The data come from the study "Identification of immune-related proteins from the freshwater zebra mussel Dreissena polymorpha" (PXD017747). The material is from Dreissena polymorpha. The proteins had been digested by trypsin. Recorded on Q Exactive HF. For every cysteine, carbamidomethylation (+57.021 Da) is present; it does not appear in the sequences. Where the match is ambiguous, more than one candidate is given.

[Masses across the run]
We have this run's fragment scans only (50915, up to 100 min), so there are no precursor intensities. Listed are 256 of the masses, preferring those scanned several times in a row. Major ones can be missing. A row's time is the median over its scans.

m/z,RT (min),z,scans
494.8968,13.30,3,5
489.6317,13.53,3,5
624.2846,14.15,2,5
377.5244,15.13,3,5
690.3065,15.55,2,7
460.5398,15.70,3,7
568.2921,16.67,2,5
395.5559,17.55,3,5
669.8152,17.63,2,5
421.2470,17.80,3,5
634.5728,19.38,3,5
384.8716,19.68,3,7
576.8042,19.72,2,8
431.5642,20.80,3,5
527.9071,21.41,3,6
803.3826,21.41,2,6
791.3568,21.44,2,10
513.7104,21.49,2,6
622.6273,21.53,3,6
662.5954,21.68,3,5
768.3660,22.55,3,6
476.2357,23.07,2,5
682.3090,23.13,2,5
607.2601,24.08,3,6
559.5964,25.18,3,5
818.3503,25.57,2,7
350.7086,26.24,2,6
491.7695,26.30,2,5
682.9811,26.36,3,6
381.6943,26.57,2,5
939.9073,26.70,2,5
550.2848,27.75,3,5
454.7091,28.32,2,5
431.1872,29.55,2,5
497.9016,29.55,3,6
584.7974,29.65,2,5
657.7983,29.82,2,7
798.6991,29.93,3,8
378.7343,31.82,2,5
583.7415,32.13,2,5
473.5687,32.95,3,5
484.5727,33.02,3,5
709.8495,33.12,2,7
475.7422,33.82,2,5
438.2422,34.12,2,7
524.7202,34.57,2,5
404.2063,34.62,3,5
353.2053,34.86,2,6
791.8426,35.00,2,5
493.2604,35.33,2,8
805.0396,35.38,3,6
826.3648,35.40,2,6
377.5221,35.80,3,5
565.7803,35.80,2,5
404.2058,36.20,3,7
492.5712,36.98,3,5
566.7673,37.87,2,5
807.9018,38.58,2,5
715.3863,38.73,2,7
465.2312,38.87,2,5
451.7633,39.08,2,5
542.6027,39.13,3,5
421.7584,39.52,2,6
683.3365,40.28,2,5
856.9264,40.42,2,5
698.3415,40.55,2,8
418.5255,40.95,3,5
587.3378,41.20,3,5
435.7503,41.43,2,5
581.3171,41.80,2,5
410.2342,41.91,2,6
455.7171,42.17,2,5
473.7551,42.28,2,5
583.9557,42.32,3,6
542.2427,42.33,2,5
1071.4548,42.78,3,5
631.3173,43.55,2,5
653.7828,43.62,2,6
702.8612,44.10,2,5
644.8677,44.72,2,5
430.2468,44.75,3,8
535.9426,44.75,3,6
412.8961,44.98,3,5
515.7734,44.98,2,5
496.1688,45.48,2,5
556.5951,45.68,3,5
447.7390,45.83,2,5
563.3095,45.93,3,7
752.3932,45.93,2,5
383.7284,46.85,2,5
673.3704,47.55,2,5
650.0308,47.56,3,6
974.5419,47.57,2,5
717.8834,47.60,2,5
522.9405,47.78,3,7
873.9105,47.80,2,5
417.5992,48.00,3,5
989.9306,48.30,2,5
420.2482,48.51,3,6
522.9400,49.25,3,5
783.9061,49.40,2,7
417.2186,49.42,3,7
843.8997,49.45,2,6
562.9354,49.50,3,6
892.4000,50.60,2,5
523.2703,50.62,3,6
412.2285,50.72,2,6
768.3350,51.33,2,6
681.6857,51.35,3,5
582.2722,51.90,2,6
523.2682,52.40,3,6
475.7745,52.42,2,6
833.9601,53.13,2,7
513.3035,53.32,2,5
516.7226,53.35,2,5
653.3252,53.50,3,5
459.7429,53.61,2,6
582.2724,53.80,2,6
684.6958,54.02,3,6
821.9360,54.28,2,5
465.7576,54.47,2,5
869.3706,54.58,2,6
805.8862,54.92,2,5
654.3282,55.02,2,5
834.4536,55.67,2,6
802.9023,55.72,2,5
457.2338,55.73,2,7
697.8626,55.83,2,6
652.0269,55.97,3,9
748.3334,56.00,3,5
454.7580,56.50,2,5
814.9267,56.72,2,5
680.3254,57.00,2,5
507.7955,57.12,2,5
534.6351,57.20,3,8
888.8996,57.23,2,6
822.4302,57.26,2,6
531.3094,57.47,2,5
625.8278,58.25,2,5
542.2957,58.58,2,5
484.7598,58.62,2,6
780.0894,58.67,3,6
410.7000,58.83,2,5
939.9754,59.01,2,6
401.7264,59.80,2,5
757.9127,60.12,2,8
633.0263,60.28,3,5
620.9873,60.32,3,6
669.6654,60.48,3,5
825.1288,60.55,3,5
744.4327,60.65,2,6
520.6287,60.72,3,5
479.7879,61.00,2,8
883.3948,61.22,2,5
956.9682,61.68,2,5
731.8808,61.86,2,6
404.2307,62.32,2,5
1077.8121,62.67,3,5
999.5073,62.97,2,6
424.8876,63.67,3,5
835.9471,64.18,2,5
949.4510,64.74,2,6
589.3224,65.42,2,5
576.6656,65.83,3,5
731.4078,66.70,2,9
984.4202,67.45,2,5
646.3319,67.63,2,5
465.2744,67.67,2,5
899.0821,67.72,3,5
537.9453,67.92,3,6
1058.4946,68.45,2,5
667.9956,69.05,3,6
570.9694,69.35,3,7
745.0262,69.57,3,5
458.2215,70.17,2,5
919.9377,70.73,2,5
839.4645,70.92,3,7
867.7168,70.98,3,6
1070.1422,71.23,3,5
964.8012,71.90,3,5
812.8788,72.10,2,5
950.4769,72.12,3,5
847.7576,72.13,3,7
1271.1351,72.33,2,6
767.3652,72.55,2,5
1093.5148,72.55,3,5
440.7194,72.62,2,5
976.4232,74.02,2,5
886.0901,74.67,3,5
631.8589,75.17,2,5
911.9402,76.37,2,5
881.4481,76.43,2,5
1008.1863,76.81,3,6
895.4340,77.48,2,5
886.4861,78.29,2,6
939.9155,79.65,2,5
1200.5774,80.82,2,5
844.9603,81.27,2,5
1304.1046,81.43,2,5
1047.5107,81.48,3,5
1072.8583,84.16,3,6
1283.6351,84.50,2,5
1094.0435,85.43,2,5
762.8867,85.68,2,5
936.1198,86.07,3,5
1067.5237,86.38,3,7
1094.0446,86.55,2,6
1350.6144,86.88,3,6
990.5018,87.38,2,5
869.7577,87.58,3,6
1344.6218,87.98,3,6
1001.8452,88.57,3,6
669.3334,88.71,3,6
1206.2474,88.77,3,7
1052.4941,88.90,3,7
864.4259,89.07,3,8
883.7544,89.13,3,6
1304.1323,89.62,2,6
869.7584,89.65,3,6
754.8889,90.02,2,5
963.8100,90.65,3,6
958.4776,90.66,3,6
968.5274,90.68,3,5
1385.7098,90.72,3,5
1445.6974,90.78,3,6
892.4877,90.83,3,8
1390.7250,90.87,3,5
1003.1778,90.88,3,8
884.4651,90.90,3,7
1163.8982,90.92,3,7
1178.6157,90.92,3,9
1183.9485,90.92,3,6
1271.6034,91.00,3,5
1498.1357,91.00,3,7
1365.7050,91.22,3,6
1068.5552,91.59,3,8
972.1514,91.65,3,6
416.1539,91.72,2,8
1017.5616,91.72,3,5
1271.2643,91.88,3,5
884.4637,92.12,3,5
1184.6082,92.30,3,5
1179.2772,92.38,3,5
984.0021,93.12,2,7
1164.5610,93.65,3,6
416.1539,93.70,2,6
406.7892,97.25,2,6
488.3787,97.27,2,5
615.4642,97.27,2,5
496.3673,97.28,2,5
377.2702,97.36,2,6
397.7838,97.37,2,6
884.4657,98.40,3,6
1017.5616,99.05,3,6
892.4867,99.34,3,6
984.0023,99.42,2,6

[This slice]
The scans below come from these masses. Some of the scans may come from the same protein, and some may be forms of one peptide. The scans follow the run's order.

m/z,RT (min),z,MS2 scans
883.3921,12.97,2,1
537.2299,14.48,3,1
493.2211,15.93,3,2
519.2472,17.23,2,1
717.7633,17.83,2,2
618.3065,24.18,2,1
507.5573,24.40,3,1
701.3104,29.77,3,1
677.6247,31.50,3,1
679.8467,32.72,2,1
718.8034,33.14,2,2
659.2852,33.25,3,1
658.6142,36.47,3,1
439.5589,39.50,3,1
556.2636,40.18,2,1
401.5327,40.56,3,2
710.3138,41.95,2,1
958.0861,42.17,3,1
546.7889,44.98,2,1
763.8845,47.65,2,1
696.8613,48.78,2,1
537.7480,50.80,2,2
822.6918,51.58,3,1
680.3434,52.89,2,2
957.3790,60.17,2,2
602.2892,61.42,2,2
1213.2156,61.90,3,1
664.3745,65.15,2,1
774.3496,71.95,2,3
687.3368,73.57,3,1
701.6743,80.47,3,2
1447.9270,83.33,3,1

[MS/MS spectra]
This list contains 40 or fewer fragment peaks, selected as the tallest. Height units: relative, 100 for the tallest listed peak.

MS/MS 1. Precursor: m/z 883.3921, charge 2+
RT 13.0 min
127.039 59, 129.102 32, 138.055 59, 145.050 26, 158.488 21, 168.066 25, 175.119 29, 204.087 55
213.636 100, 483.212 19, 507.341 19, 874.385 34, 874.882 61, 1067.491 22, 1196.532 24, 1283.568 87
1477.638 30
Sequence: CKGHSEEFECAAGKR
Chance of being right: 90%
Peak identities:
175.12	y_1
1067.49	y_9
1196.53	y_10
1283.57	y_11
1477.64	y_13
483.21	b_4
874.39	prec-H2O^2
874.88	prec-NH3^2

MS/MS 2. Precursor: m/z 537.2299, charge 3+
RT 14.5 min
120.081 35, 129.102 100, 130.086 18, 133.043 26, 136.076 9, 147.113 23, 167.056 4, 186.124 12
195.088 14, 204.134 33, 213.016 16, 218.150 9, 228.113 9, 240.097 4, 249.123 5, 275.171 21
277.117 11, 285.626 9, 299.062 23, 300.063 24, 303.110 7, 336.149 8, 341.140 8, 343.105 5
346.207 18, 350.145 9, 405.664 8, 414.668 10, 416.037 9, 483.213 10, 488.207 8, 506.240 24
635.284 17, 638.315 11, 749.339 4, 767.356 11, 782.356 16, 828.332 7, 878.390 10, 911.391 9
Sequence: CKGHSEEFECAAGK
Chance of being right: 99%
Peak identities:
147.11	y_1
204.13	y_2
275.17	y_3
346.21	y_4
506.24	y_5
635.28	y_6
782.36	y_7
911.39	y_8
483.21	b_4
285.63	b_5^2
350.15	b_6^2
828.33	b_7
414.67	b_7^2
488.21	b_8^2
129.10	y_1-H2O
130.09	y_1-NH3
186.12	y_2-H2O
277.12	b_5-NH3^2
341.14	b_6-H2O^2
405.66	b_7-H2O^2
133.04	a_1
195.09	internal GH
303.11	internal CAA
120.08	Imm-F

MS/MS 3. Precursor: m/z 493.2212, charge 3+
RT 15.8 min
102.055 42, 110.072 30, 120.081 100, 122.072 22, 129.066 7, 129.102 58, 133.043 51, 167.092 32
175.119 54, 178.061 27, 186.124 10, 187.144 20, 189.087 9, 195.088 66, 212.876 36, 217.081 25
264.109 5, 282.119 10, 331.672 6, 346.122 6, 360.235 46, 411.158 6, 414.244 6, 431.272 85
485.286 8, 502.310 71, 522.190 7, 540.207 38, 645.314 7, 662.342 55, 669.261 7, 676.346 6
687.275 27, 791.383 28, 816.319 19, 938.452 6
Sequence: GHSEEFECAAGKR
Chance of being right: 99%
Peak identities:
175.12	y_1
360.24	y_3
431.27	y_4
502.31	y_5
662.34	y_6
331.67	y_6^2
791.38	y_7
938.45	y_8
195.09	b_2
282.12	b_3
411.16	b_4
540.21	b_5
687.28	b_6
816.32	b_7
414.24	y_4-NH3
485.29	y_5-NH3
645.31	y_6-NH3
264.11	b_3-H2O
522.19	b_5-H2O
669.26	b_6-H2O
167.09	a_2
129.07	internal AG
186.12	internal GK
189.09	internal SE-CO
217.08	internal SE
346.12	internal SEE
102.06	Imm-E
110.07	Imm-H
120.08	Imm-F
133.04	Imm-C(cam)

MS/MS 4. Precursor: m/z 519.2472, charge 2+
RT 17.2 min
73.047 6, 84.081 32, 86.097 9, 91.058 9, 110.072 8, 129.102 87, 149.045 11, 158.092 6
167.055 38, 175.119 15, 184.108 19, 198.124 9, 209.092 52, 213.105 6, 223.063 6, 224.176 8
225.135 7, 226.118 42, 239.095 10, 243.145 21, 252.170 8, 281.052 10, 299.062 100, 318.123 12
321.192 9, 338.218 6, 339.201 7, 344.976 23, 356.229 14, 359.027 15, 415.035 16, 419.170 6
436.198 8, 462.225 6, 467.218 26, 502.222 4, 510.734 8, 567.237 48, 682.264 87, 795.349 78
Sequence: NKIDMTCR
Chance of being right: 99%
Peak identities:
175.12	y_1
436.20	y_3
567.24	y_4
682.26	y_5
795.35	y_6
462.23	y_7^2
243.15	b_2
356.23	b_3
158.09	y_1-NH3
318.12	y_2-NH3
419.17	y_3-NH3
225.14	b_2-H2O
226.12	b_2-NH3
338.22	b_3-H2O
339.20	b_3-NH3
510.73	prec-NH3^2
84.08	Imm-K-NH3
86.10	Imm-L/I

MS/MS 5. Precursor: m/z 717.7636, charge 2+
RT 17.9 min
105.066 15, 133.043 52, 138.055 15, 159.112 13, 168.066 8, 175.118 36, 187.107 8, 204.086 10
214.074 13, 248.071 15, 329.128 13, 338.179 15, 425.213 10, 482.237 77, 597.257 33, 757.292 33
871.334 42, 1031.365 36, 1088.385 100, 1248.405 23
Sequence: VSCGCNCDGSYR
Chance of being right: 99%
Peak identities:
175.12	y_1
338.18	y_2
425.21	y_3
482.24	y_4
597.26	y_5
757.29	y_6
871.33	y_7
1031.37	y_8
1088.39	y_9
1248.41	y_10
187.11	b_2
329.13	b_3-H2O
159.11	a_2
248.07	internal SC
133.04	Imm-C(cam)

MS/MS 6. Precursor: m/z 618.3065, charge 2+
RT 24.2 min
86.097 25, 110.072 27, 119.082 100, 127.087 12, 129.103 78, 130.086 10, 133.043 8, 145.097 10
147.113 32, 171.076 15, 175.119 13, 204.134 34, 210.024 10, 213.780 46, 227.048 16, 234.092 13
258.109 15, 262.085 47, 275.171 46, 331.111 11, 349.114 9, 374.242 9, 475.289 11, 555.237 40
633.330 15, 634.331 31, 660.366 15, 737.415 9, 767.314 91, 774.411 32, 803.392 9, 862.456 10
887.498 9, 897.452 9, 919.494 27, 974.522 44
Sequence: TCSLNGQTVAGK
Chance of being right: 99%
Peak identities:
147.11	y_1
204.13	y_2
275.17	y_3
374.24	y_4
475.29	y_5
660.37	y_7
774.41	y_8
887.50	y_9
974.52	y_10
262.09	b_2
349.11	b_3
129.10	y_1-H2O
130.09	y_1-NH3
331.11	b_3-H2O
234.09	a_2
86.10	Imm-L/I
133.04	Imm-C(cam)

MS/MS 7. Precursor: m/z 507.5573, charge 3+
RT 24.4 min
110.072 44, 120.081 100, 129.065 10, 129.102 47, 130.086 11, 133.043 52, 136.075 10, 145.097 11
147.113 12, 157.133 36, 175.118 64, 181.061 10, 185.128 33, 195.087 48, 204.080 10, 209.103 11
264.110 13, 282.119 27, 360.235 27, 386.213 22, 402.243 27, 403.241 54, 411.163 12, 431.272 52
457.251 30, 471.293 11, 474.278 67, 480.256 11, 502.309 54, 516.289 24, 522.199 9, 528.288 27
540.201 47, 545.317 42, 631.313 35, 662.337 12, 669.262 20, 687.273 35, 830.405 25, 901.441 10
Compared with scan 3, the neutral mass is about 43.01 Da heavier. The peaks in common include that scan's b_2, b_3, b_4, b_5, b_6 and y_1. Moved by the same mass: scan 3's y_3 to 403.24, y_4 to 474.28, y_5 to 545.32.
Sequence: GHSEEFECAAGK[+43.0058]R
Chance of being right: 90%
Peak identities:
175.12	y_1
403.24	y_3
474.28	y_4
545.32	y_5
195.09	b_2
282.12	b_3
411.16	b_4
540.20	b_5
687.27	b_6
386.21	y_3-NH3
457.25	y_4-NH3
528.29	y_5-NH3
264.11	b_3-H2O
522.20	b_5-H2O
669.26	b_6-H2O
129.07	internal AG
110.07	Imm-H
120.08	Imm-F
133.04	Imm-C(cam)

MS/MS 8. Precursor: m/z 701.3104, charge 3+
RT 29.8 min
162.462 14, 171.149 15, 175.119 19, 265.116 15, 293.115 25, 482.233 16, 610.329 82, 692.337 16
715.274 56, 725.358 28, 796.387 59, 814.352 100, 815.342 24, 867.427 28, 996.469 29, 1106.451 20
Sequence: HYNNGEVYEEAADGSYRK
Chance of being right: 90%
Peak identities:
610.33	y_5
725.36	y_6
796.39	y_7
867.43	y_8
996.47	y_9
265.12	b_4^2
715.27	b_6
814.35	b_7
1106.45	b_9
293.12	internal YE

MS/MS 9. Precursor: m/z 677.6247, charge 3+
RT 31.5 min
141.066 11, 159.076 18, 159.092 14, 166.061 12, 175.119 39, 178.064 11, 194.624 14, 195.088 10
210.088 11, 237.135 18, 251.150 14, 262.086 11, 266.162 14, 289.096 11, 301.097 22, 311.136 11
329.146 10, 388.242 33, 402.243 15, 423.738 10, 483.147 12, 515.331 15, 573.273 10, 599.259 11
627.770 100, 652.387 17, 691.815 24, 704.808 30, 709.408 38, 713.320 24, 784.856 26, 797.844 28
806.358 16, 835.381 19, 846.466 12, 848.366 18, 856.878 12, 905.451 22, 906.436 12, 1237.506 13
Sequence: GTCTWK[+43.0058]GCSTCVSDGRR
Chance of being right: 90%
Peak identities:
175.12	y_1
388.24	y_3
194.62	y_3^2
599.26	y_10^2
627.77	y_11^2
713.32	y_12^2
806.36	y_13^2
856.88	y_14^2
159.08	b_2
573.27	y_5-NH3
1237.51	y_11-NH3
704.81	y_12-NH3^2
797.84	y_13-NH3^2
848.37	y_14-NH3^2
141.07	b_2-H2O
301.10	b_3-H2O
262.09	internal TC
159.09	Imm-W

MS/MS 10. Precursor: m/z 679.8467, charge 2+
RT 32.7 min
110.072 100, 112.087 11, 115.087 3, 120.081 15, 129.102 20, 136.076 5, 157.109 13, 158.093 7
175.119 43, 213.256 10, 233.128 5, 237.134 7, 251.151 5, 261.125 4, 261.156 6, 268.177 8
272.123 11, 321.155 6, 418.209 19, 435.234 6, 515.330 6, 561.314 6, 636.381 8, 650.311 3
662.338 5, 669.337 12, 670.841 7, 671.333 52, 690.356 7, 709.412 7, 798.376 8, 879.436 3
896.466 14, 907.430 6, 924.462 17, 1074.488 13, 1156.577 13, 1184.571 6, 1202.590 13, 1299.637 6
Sequence: RKFEESFPYR
Chance of being right: 99%
Peak identities:
175.12	y_1
435.23	y_3
669.34	y_5
798.38	y_6
1074.49	y_8
1202.59	y_9
561.31	b_4
690.36	b_5
924.46	b_7
1184.57	b_9
157.11	y_1-H2O
158.09	y_1-NH3
321.16	y_2-NH3
418.21	y_3-NH3
268.18	b_2-NH3
907.43	b_7-NH3
896.47	a_7
1156.58	a_9
670.84	prec-H2O^2
671.33	prec-NH3^2
233.13	internal PY-CO
261.13	internal PY
112.09	Imm-R-NH3
120.08	Imm-F
136.08	Imm-Y

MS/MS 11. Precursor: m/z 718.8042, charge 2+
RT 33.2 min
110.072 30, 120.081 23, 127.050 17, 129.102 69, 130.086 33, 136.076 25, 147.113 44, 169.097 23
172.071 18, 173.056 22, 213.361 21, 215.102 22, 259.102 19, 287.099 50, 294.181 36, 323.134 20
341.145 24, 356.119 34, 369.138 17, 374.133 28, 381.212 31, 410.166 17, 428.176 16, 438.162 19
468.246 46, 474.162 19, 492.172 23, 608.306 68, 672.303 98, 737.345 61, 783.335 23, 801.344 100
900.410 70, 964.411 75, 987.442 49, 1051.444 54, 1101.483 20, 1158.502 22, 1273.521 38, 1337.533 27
Sequence: VN[+0.9840]GNSYEGM[+15.9949]SSFK
Chance of being right: 99%
Peak identities:
147.11	y_1
294.18	y_2
381.21	y_3
468.25	y_4
672.30	y_6
801.34	y_7
964.41	y_8
1051.44	y_9
1337.53	y_12
215.10	b_2
129.10	y_1-H2O
130.09	y_1-NH3
608.31	y_6-CH4SO
737.35	y_7-CH4SO
783.34	y_7-H2O
900.41	y_8-CH4SO
987.44	y_9-CH4SO
1101.48	y_10-CH4SO
1158.50	y_11-CH4SO
369.14	b_4-NH3
172.07	internal GN
173.06	internal N[+0.9840]G
259.10	internal GNS
287.10	internal N[+0.9840]GN
374.13	internal N[+0.9840]GNS
120.08	Imm-F
136.08	Imm-Y

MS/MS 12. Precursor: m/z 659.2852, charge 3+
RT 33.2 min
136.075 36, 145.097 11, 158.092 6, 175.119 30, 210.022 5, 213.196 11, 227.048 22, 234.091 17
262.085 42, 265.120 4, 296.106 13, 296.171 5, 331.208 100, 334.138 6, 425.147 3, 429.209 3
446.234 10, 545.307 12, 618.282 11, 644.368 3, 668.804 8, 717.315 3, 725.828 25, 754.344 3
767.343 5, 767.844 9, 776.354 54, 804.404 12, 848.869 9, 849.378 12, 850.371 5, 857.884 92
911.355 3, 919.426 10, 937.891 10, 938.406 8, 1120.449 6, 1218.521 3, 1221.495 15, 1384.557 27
Sequence: TCYTNTCRDCVVDGVR
Chance of being right: 99%
Peak identities:
175.12	y_1
331.21	y_3
446.23	y_4
545.31	y_5
644.37	y_6
804.40	y_7
919.43	y_8
618.28	y_10^2
668.80	y_11^2
725.83	y_12^2
776.35	y_13^2
857.88	y_14^2
937.89	y_15^2
262.09	b_2
425.15	b_3
158.09	y_1-NH3
429.21	y_4-NH3
1218.52	y_10-NH3
717.32	y_12-NH3^2
767.34	y_13-H2O^2
767.84	y_13-NH3^2
848.87	y_14-H2O^2
849.38	y_14-NH3^2
234.09	a_2
265.12	internal YT
136.08	Imm-Y

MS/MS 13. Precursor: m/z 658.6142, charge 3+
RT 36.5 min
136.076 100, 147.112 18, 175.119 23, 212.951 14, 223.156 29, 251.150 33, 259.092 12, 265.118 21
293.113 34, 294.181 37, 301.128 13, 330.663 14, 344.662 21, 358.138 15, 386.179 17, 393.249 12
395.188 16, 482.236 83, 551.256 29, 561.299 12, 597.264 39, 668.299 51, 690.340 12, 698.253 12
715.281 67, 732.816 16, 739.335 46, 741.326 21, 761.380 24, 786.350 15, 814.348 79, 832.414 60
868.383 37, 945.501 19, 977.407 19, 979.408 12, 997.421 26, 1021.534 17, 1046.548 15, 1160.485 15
Against scan 8, this peptide measures about 128.09 Da lighter. Shared peaks include scan 8's b_6 and b_7. Moved by the same mass: that scan's y_5 to 482.24 (y_4 here), y_6 to 597.26 (y_5 here), y_7 to 668.30 (y_6 here), y_8 to 739.34 (y_7 here), y_9 to 868.38 (y_8 here).
Sequence: HYNNGEVYEEAADGSYR
Chance of being right: 99%
Peak identities:
175.12	y_1
482.24	y_4
597.26	y_5
668.30	y_6
739.34	y_7
868.38	y_8
997.42	y_9
1160.49	y_10
301.13	b_2
715.28	b_6
358.14	b_6^2
814.35	b_7
977.41	b_8
979.41	y_9-H2O
698.25	b_6-NH3
786.35	a_7
259.09	internal EE
265.12	internal YE-CO
293.11	internal YE
136.08	Imm-Y
Likely co-fragmented peptide: AAQTLAAEGSEIR, charge 2, m/z 658.84; its peaks: y_5 561.30, y_6 690.34, y_7 761.38, y_8 832.41, y_9 945.50, y_10 1046.55

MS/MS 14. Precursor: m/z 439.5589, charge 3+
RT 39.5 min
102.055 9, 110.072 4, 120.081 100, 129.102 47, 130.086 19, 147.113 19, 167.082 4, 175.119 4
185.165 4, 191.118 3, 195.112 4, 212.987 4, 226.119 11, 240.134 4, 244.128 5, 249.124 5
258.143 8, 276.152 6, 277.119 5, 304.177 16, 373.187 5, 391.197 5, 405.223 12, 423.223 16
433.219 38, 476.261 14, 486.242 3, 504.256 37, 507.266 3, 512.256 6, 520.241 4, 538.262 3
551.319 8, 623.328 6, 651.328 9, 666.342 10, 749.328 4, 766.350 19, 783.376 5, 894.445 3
Sequence: RFEAFDKFEK
Chance of being right: 99%
Peak identities:
147.11	y_1
276.15	y_2
423.22	y_3
551.32	y_4
666.34	y_5
304.18	b_2
433.22	b_3
504.26	b_4
651.33	b_5
766.35	b_6
894.45	b_7
129.10	y_1-H2O
130.09	y_1-NH3
258.14	y_2-H2O
486.24	b_4-H2O
749.33	b_6-NH3
512.26	b_8-H2O^2
405.22	a_3
476.26	a_4
623.33	a_5
244.13	internal DK
249.12	internal FE-CO
277.12	internal FE
391.20	internal FDK
520.24	internal DKFE
538.26	internal FDKF
102.06	Imm-E
120.08	Imm-F

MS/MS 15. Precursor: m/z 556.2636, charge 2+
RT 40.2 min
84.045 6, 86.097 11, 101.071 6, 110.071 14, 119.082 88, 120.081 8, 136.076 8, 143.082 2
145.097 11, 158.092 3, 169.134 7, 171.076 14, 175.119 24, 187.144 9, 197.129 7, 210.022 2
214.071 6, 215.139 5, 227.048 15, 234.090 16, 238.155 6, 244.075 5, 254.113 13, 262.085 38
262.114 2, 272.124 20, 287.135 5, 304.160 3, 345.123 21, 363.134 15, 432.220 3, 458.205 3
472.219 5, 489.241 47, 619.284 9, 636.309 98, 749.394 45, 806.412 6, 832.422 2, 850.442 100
Sequence: TCTIFGQER
Chance of being right: 99%
Peak identities:
175.12	y_1
304.16	y_2
432.22	y_3
489.24	y_4
636.31	y_5
749.39	y_6
850.44	y_7
262.09	b_2
363.13	b_3
158.09	y_1-NH3
287.14	y_2-NH3
472.22	y_4-NH3
619.28	y_5-NH3
244.08	b_2-H2O
345.12	b_3-H2O
458.21	b_4-H2O
234.09	a_2
187.14	internal TI-CO
197.13	internal TI-H2O
215.14	internal TI
84.05	Imm-E-H2O
86.10	Imm-L/I
101.07	Imm-Q
120.08	Imm-F

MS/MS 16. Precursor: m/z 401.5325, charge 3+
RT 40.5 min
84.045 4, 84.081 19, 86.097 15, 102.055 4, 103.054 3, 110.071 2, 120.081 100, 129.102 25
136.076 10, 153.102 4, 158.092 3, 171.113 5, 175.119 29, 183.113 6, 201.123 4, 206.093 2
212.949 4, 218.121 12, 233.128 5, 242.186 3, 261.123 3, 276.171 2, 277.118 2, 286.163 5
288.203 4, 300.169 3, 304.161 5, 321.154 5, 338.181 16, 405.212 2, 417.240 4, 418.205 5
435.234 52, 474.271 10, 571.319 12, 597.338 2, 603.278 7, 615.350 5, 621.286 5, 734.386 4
Relative to scan 10, the neutral mass is about 156.10 Da lighter. The peaks in common include that scan's y_1 and y_3. Moved by the same mass: that scan's b_4 to 405.21 (b_3 here).
Sequence: KFEESFPYR
Chance of being right: 99%
Peak identities:
175.12	y_1
338.18	y_2
435.23	y_3
218.12	y_3^2
276.17	b_2
405.21	b_3
621.29	b_5
158.09	y_1-NH3
321.15	y_2-NH3
418.21	y_3-NH3
603.28	b_5-H2O
233.13	internal PY-CO
261.12	internal PY
277.12	internal FE
84.05	Imm-E-H2O
84.08	Imm-K-NH3
102.06	Imm-E
120.08	Imm-F
136.08	Imm-Y

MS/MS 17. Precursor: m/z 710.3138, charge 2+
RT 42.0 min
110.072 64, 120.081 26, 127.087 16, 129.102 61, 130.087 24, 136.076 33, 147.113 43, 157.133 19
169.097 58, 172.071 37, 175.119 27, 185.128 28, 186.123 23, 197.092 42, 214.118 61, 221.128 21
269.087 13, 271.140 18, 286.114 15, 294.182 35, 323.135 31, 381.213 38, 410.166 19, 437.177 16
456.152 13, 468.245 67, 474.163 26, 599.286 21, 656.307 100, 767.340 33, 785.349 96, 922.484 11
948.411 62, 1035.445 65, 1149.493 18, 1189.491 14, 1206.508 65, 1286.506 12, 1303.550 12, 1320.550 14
Relative to scan 11, this peptide measures about 16.98 Da lighter. The peaks in common include scan 11's y_1, y_2, y_3 and y_4. Shifted by that mass: scan 11's y_12 to 1320.55.
Sequence: VNGNSYEGMSSFK
Chance of being right: 99%
Peak identities:
147.11	y_1
294.18	y_2
381.21	y_3
468.25	y_4
599.29	y_5
656.31	y_6
785.35	y_7
948.41	y_8
1035.45	y_9
1149.49	y_10
1206.51	y_11
1320.55	y_12
214.12	b_2
271.14	b_3
129.10	y_1-H2O
130.09	y_1-NH3
767.34	y_7-H2O
1189.49	y_11-NH3
197.09	b_2-NH3
186.12	a_2
172.07	internal NG
286.11	internal NGN
120.08	Imm-F
136.08	Imm-Y

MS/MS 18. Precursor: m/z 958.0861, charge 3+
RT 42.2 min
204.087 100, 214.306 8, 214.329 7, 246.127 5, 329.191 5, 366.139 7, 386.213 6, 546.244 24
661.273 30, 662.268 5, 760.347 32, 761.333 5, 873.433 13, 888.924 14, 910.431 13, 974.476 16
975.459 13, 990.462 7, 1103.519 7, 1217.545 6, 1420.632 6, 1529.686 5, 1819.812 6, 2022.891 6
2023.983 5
Sequence: CLGTKN[+1095.3966]ETIVDCGPGR
Chance of being right: 90%
Peak identities:
329.19	y_3
386.21	y_4
546.24	y_5
661.27	y_6
760.35	y_7
873.43	y_8
974.48	y_9
1103.52	y_10
1217.55	y_11
246.13	a_2
204.09	HexNAc
366.14	HexHexNAc
888.92	Y0^2
990.46	Y1^2

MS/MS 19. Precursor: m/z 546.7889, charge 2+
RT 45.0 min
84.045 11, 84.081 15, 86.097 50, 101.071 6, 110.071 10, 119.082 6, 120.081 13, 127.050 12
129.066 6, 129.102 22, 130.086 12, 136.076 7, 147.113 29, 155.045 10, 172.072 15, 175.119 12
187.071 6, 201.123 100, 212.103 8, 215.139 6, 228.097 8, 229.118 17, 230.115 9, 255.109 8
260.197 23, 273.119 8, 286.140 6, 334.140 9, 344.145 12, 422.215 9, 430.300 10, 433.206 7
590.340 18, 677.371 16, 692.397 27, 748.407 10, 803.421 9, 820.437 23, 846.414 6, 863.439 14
Sequence: GNTQFDAVIK
Chance of being right: 99%
Peak identities:
147.11	y_1
260.20	y_2
430.30	y_4
692.40	y_6
172.07	b_2
273.12	b_3
129.10	y_1-H2O
130.09	y_1-NH3
155.05	b_2-NH3
255.11	b_3-H2O
286.14	internal DAV
334.14	internal FDA
433.21	internal FDAV
84.05	Imm-Q-NH3
84.08	Imm-K-NH3
86.10	Imm-L/I
101.07	Imm-Q
120.08	Imm-F

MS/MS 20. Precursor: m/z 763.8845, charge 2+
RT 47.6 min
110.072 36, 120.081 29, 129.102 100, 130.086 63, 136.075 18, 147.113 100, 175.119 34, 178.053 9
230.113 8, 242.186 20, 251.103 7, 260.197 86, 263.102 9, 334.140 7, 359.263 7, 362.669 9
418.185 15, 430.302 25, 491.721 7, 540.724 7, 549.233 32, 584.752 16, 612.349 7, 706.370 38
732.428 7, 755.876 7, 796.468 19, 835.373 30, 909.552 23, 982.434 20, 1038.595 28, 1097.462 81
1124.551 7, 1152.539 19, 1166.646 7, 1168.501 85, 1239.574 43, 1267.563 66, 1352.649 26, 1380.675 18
Compared with scan 19, the neutral mass is about 434.19 Da heavier. Shared peaks include that scan's y_1, y_2 and y_4.
Sequence: DYRGNTQFDAVIK
Chance of being right: 99%
Peak identities:
147.11	y_1
260.20	y_2
359.26	y_3
430.30	y_4
706.37	y_12^2
835.37	b_7
418.19	b_7^2
982.43	b_8
491.72	b_8^2
1097.46	b_9
549.23	b_9^2
1168.50	b_10
584.75	b_10^2
1267.56	b_11
129.10	y_1-H2O
130.09	y_1-NH3
242.19	y_2-H2O
540.72	b_9-NH3^2
251.10	a_2
1239.57	a_11
230.11	internal TQ
263.10	internal FD
334.14	internal FDA
120.08	Imm-F
136.08	Imm-Y

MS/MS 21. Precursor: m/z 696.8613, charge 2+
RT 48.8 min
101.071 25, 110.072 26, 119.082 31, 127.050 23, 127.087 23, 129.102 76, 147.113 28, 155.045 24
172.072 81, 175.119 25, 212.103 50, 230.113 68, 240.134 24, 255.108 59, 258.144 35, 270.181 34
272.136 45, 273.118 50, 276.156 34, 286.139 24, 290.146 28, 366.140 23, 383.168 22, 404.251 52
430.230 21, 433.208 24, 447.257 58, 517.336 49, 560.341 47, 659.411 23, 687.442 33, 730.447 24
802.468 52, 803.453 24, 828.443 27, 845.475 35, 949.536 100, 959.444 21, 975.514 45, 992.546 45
Against scan 19, this peptide measures about 300.14 Da heavier. Shared peaks include scan 19's b_2, b_3 and y_1. Shifted by that mass: scan 19's y_2 to 560.34 (y_4 here), y_4 to 730.45 (y_6 here), y_6 to 992.55 (y_8 here).
Sequence: GNTQFDAVIK[+43.0058]EK
Chance of being right: 90%
Peak identities:
147.11	y_1
276.16	y_2
447.26	y_3
560.34	y_4
659.41	y_5
730.45	y_6
845.48	y_7
992.55	y_8
172.07	b_2
273.12	b_3
129.10	y_1-H2O
258.14	y_2-H2O
430.23	y_3-NH3
828.44	y_7-NH3
975.51	y_8-NH3
155.05	b_2-NH3
255.11	b_3-H2O
383.17	b_4-H2O
212.10	internal TQ-H2O
230.11	internal TQ
286.14	internal DAV
433.21	internal FDAV
101.07	Imm-Q

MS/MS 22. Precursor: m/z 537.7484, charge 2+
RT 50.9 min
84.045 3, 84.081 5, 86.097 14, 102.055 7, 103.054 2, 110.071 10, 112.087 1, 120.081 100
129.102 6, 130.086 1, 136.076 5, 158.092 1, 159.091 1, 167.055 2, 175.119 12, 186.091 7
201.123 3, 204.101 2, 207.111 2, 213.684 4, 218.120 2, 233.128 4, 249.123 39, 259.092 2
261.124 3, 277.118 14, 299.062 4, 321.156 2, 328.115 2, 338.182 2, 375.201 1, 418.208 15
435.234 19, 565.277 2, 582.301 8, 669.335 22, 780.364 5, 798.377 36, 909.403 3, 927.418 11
Against scan 16, this peptide measures about 128.09 Da lighter. Shared peaks include that scan's y_1, y_2 and y_3. Moved by the same mass: scan 16's b_3 to 277.12 (b_2 here).
Sequence: FEESFPYR
Chance of being right: 99%
Peak identities:
175.12	y_1
338.18	y_2
435.23	y_3
582.30	y_4
669.34	y_5
798.38	y_6
927.42	y_7
277.12	b_2
158.09	y_1-NH3
321.16	y_2-NH3
418.21	y_3-NH3
565.28	y_4-NH3
780.36	y_6-H2O
909.40	y_7-H2O
249.12	a_2
233.13	internal PY-CO
259.09	internal EE
261.12	internal PY
84.05	Imm-E-H2O
102.06	Imm-E
112.09	Imm-R-NH3
120.08	Imm-F
136.08	Imm-Y

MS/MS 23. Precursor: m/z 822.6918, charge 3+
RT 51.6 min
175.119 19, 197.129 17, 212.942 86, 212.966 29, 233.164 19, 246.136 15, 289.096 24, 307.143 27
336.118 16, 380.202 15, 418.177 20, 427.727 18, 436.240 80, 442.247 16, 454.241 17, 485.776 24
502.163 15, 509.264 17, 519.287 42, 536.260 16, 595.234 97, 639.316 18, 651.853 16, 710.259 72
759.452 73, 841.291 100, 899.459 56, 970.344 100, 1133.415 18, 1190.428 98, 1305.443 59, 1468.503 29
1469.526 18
Sequence: VPGNGKGQFLYDGYEMDCQCK
Chance of being right: 99%
Peak identities:
307.14	y_2
595.23	y_4
710.26	y_5
841.29	y_6
970.34	y_7
1133.42	y_8
1190.43	y_9
1305.44	y_10
1468.50	y_11
197.13	b_2
418.18	y_3-NH3
289.10	internal CQ
336.12	internal YDG
454.24	internal PGNGK

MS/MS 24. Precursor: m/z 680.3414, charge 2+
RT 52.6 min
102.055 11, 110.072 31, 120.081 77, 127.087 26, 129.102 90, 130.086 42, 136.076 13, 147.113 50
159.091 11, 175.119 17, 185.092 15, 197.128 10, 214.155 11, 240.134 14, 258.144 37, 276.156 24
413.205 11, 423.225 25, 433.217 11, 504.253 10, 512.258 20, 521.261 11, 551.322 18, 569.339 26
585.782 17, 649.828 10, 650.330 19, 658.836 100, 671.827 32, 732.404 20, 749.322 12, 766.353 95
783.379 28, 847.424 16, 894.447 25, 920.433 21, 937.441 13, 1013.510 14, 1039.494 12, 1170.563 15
Compared with scan 14, this peptide measures about 43.01 Da heavier. The peaks in common include scan 14's b_3, b_4, b_6, y_1, y_2 and y_3. Shifted by that mass: scan 14's b_7 to 937.44.
Sequence: RFEAFDK[+43.0058]FEK
Chance of being right: 90%
Peak identities:
147.11	y_1
276.16	y_2
423.23	y_3
433.22	b_3
504.25	b_4
766.35	b_6
937.44	b_7
129.10	y_1-H2O
130.09	y_1-NH3
258.14	y_2-H2O
749.32	b_6-NH3
920.43	b_7-NH3
671.83	prec-NH3^2
102.06	Imm-E
120.08	Imm-F

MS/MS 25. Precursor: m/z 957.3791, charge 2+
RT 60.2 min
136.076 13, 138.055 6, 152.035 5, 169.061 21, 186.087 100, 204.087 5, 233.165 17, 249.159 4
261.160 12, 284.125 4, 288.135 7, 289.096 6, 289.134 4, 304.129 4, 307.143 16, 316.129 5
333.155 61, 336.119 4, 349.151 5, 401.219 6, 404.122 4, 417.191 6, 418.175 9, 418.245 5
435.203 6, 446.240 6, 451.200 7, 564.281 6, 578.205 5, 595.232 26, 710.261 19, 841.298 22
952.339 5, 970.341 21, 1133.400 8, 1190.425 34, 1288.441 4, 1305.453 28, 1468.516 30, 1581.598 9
Compared with scan 23, this peptide measures about 552.31 Da lighter. Recurring here: scan 23's y_4, y_5, y_6, y_7, y_8, y_9, y_10 and y_11.
Sequence: GQFLYDGYEMDCQCK
Chance of being right: 99%
Peak identities:
307.14	y_2
435.20	y_3
595.23	y_4
710.26	y_5
841.30	y_6
970.34	y_7
1133.40	y_8
1190.43	y_9
1305.45	y_10
1468.52	y_11
1581.60	y_12
186.09	b_2
333.16	b_3
446.24	b_4
289.13	y_2-H2O
417.19	y_3-H2O
418.18	y_3-NH3
578.21	y_4-NH3
952.34	y_7-H2O
169.06	b_2-NH3
316.13	b_3-NH3
418.25	a_4
233.17	internal FL-CO
261.16	internal FL
289.10	internal CQ
336.12	internal YDG
404.12	internal DCQ
136.08	Imm-Y

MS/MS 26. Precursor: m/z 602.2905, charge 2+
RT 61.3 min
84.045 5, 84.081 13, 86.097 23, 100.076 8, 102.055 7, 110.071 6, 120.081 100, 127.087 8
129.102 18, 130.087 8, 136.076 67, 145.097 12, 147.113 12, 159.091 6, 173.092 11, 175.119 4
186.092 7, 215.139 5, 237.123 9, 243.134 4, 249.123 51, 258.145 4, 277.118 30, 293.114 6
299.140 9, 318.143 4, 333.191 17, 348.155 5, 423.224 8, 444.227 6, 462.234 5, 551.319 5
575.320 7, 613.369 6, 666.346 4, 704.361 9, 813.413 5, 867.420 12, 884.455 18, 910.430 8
Sequence: unassigned

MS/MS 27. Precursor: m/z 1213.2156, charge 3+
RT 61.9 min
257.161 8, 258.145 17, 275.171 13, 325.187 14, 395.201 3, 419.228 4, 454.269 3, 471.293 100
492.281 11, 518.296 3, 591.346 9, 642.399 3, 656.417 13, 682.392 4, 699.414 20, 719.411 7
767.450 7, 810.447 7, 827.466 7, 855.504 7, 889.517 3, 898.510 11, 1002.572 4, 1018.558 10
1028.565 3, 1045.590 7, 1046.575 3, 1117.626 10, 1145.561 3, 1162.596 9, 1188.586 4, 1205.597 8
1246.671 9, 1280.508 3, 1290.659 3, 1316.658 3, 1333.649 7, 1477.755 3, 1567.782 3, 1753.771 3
Sequence: TKYVVQGLEVECACDCDGGYQCFAQGK[+43.0058]PVQK
Chance of being right: 90%
Peak identities:
275.17	y_2
471.29	y_4
642.40	y_5
699.41	y_6
827.47	y_7
898.51	y_8
1045.59	y_9
1205.60	y_10
1333.65	y_11
492.28	b_4
591.35	b_5
719.41	b_6
889.52	b_8
1018.56	b_9
1117.63	b_10
1246.67	b_11
1477.76	b_13
257.16	y_2-H2O
258.15	y_2-NH3
454.27	y_4-NH3
682.39	y_6-NH3
810.45	y_7-NH3
1028.57	y_9-NH3
1188.59	y_10-NH3
1316.66	y_11-NH3
325.19	internal PVQ

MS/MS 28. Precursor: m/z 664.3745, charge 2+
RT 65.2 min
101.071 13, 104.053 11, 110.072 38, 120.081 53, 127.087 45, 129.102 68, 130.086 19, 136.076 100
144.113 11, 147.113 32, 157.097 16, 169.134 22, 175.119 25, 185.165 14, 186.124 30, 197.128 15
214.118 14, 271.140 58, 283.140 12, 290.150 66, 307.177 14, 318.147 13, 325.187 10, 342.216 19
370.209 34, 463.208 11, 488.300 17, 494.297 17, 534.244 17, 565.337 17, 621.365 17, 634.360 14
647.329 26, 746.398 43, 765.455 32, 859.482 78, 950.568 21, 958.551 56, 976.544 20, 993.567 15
Sequence: GVNVVIVIACQR
Chance of being right: 90%
Peak identities:
175.12	y_1
463.21	y_3
534.24	y_4
647.33	y_5
746.40	y_6
859.48	y_7
958.55	y_8
157.10	b_2
271.14	b_3
370.21	b_4
565.34	b_6-NH3
129.10	a_2
342.22	a_4
101.07	Imm-Q

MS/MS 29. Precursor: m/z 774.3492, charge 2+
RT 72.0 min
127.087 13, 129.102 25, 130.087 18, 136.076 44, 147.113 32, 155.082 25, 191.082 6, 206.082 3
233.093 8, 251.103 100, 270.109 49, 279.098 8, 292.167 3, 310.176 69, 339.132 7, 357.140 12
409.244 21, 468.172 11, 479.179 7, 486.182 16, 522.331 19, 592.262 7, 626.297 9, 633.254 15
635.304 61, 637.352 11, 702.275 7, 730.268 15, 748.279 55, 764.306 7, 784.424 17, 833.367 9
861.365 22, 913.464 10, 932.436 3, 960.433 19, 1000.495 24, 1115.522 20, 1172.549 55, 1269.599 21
Sequence: DYPGDSEFDIVYK
Chance of being right: 99%
Peak identities:
147.11	y_1
310.18	y_2
409.24	y_3
522.33	y_4
637.35	y_5
784.42	y_6
913.46	y_7
1000.50	y_8
1115.52	y_9
1172.55	y_10
1269.60	y_11
635.30	y_11^2
279.10	b_2
129.10	y_1-H2O
130.09	y_1-NH3
292.17	y_2-H2O
626.30	y_11-H2O^2
251.10	a_2
127.09	internal PG-CO
155.08	internal PG
270.11	internal PGD
357.14	internal PGDS
479.18	internal DSEF
486.18	internal PGDSE
633.25	internal PGDSEF
136.08	Imm-Y

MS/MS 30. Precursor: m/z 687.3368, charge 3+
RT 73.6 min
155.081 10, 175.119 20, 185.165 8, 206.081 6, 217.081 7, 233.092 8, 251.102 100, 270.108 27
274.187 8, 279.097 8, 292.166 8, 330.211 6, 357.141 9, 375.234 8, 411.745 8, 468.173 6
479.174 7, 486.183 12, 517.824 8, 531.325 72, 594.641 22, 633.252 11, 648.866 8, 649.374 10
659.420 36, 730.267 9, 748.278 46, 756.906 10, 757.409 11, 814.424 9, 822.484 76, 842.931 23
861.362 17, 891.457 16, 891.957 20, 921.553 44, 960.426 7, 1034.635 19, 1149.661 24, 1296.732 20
Against scan 29, this peptide measures about 512.30 Da heavier. Shared peaks include scan 29's b_2. Shifted by that mass: that scan's y_1 to 659.42 (y_6 here), y_2 to 822.48 (y_7 here), y_3 to 921.55 (y_8 here), y_4 to 1034.64 (y_9 here), y_5 to 1149.66 (y_10 here).
Sequence: DYPGDSEFDIVYKGVTVR
Chance of being right: 99%
Peak identities:
175.12	y_1
274.19	y_2
375.23	y_3
531.33	y_5
659.42	y_6
330.21	y_6^2
822.48	y_7
411.75	y_7^2
921.55	y_8
1034.64	y_9
517.82	y_9^2
1149.66	y_10
1296.73	y_11
648.87	y_11^2
756.91	y_13^2
814.42	y_14^2
842.93	y_15^2
891.46	y_16^2
594.64	y_16^3
279.10	b_2
251.10	a_2
155.08	internal PG
217.08	internal SE
270.11	internal PGD
292.17	internal YK
357.14	internal PGDS
479.17	internal DSEF
486.18	internal PGDSE
633.25	internal PGDSEF
757.41	y_13^2+i
891.96	y_16^2+i

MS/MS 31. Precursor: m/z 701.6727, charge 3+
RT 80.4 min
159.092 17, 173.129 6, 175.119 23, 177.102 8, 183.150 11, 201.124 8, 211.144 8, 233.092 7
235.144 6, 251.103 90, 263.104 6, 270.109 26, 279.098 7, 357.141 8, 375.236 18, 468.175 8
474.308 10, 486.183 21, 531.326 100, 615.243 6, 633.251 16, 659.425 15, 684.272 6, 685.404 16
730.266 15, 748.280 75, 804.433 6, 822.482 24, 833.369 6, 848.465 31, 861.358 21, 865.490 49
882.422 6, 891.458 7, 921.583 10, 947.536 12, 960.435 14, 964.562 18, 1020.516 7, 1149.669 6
Sequence: DYPGDSEFDIVYK[+43.0058]GVTVR
Chance of being right: 40%
Peak identities:
175.12	y_1
375.24	y_3
474.31	y_4
531.33	y_5
865.49	y_7
964.56	y_8
279.10	b_2
685.40	y_6-NH3
848.47	y_7-NH3
947.54	y_8-NH3
251.10	a_2
173.13	internal VT-CO
201.12	internal VT
263.10	internal FD
270.11	internal PGD
357.14	internal PGDS
486.18	internal PGDSE
633.25	internal PGDSEF

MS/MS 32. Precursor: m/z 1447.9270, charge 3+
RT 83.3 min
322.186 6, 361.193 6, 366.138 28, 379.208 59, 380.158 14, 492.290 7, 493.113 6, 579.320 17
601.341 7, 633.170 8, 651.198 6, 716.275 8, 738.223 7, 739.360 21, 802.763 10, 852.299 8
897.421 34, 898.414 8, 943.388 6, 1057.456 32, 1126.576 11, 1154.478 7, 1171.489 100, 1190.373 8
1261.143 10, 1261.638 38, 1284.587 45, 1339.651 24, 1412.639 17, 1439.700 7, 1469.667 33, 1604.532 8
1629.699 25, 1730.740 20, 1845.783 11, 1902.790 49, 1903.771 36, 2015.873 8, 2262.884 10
Sequence: CGCDGTSYCEGVEEVIYVSCIGDTCGQINCGTCSIFGR via the M+1 peak
Chance of being right: 99%
Peak identities:
379.21	y_3
492.29	y_4
579.32	y_5
739.36	y_6
897.42	y_8
1057.46	y_9
1171.49	y_10
1284.59	y_11
1412.64	y_12
1469.67	y_13
1629.70	y_14
1730.74	y_15
1845.78	y_16
1902.79	y_17
2015.87	y_18
493.11	b_4
651.20	b_6
738.22	b_7
1190.37	b_10
1604.53	b_14
1154.48	y_10-NH3
943.39	y_17-NH3^2
633.17	b_6-H2O

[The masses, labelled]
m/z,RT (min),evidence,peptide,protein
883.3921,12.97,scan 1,CKGHSEEFECAAGKR,Uncharacterized protein (A0A9D4RH80)
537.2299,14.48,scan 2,CKGHSEEFECAAGK,Uncharacterized protein (A0A9D4RH80)
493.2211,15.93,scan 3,GHSEEFECAAGKR,Uncharacterized protein (A0A9D4RH80)
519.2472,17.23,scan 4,NKIDMTCR,Uncharacterized protein (A0A9D4RH80)
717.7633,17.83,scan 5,VSCGCNCDGSYR,Uncharacterized protein (A0A9D4RH80)
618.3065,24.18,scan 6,TCSLNGQTVAGK,Uncharacterized protein (A0A9D4RH80)
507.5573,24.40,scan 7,GHSEEFECAAGK[+43.0058]R,Uncharacterized protein (A0A9D4RH80)
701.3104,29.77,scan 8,HYNNGEVYEEAADGSYRK,Uncharacterized protein (A0A9D4RH80)
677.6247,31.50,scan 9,GTCTWK[+43.0058]GCSTCVSDGRR,Uncharacterized protein (A0A9D4RH80)
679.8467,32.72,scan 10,RKFEESFPYR,Uncharacterized protein (A0A9D4RH80)
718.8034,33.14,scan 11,VN[+0.9840]GNSYEGM[+15.9949]SSFK,Uncharacterized protein (A0A9D4RH80)
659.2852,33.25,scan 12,TCYTNTCRDCVVDGVR,Uncharacterized protein (A0A9D4RH80)
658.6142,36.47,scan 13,HYNNGEVYEEAADGSYR,Uncharacterized protein (A0A9D4RH80)
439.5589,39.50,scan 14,RFEAFDKFEK,Uncharacterized protein (A0A9D4RH80)
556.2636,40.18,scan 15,TCTIFGQER,Uncharacterized protein (A0A9D4RH80)
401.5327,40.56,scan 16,KFEESFPYR,Uncharacterized protein (A0A9D4RH80)
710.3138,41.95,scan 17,VNGNSYEGMSSFK,Uncharacterized protein (A0A9D4RH80)
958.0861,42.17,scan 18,CLGTKN[+1095.3966]ETIVDCGPGR,Uncharacterized protein (A0A9D4RH80)
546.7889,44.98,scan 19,GNTQFDAVIK,Uncharacterized protein (A0A9D4RH80)
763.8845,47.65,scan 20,DYRGNTQFDAVIK,Uncharacterized protein (A0A9D4RH80)
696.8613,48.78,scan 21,GNTQFDAVIK[+43.0058]EK,Uncharacterized protein (A0A9D4RH80)
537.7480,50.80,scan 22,FEESFPYR,Uncharacterized protein (A0A9D4RH80)
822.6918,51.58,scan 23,VPGNGKGQFLYDGYEMDCQCK,Uncharacterized protein (A0A9D4RH80)
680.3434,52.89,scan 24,RFEAFDK[+43.0058]FEK,Uncharacterized protein (A0A9D4RH80)
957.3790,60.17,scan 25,GQFLYDGYEMDCQCK,Uncharacterized protein (A0A9D4RH80)
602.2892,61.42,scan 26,unknown,-
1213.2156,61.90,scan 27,TKYVVQGLEVECACDCDGGYQCFAQGK[+43.0058]PVQK,Uncharacterized protein (A0A9D4RH80)
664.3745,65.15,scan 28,GVNVVIVIACQR,Uncharacterized protein (A0A9D4RH80)
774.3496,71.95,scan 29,DYPGDSEFDIVYK,Uncharacterized protein (A0A9D4RH80)
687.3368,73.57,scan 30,DYPGDSEFDIVYKGVTVR,Uncharacterized protein (A0A9D4RH80)
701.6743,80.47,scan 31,DYPGDSEFDIVYK[+43.0058]GVTVR (only a guess),"Uncharacterized protein (A0A9D4RH80), if the peptide is right"
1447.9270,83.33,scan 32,CGCDGTSYCEGVEEVIYVSCIGDTCGQINCGTCSIFGR via the M+1 peak,Uncharacterized protein (A0A9D4RH80)

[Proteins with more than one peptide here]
- Scans 1, 2, 3, 4, 5, 6, 7, 8, 9, 10, 11, 12, 13, 14, 15, 16, 17, 18, 19, 20, 21, 22, 23, 24, 25, 27, 28, 29, 30 and 32: 27 peptides of Uncharacterized protein (DPMN_031324, A0A9D4RH80). These scans cover residues 744-755, 802-810, 816-846, 852-877, 880-943, 954-968, 981-993, 1015-1026, 1046-1066, 1073-1088, 1103-1117, 1146-1171, 1178-1189 and 1220-1237 of its 3067 residues. Scan 31 may belong here too.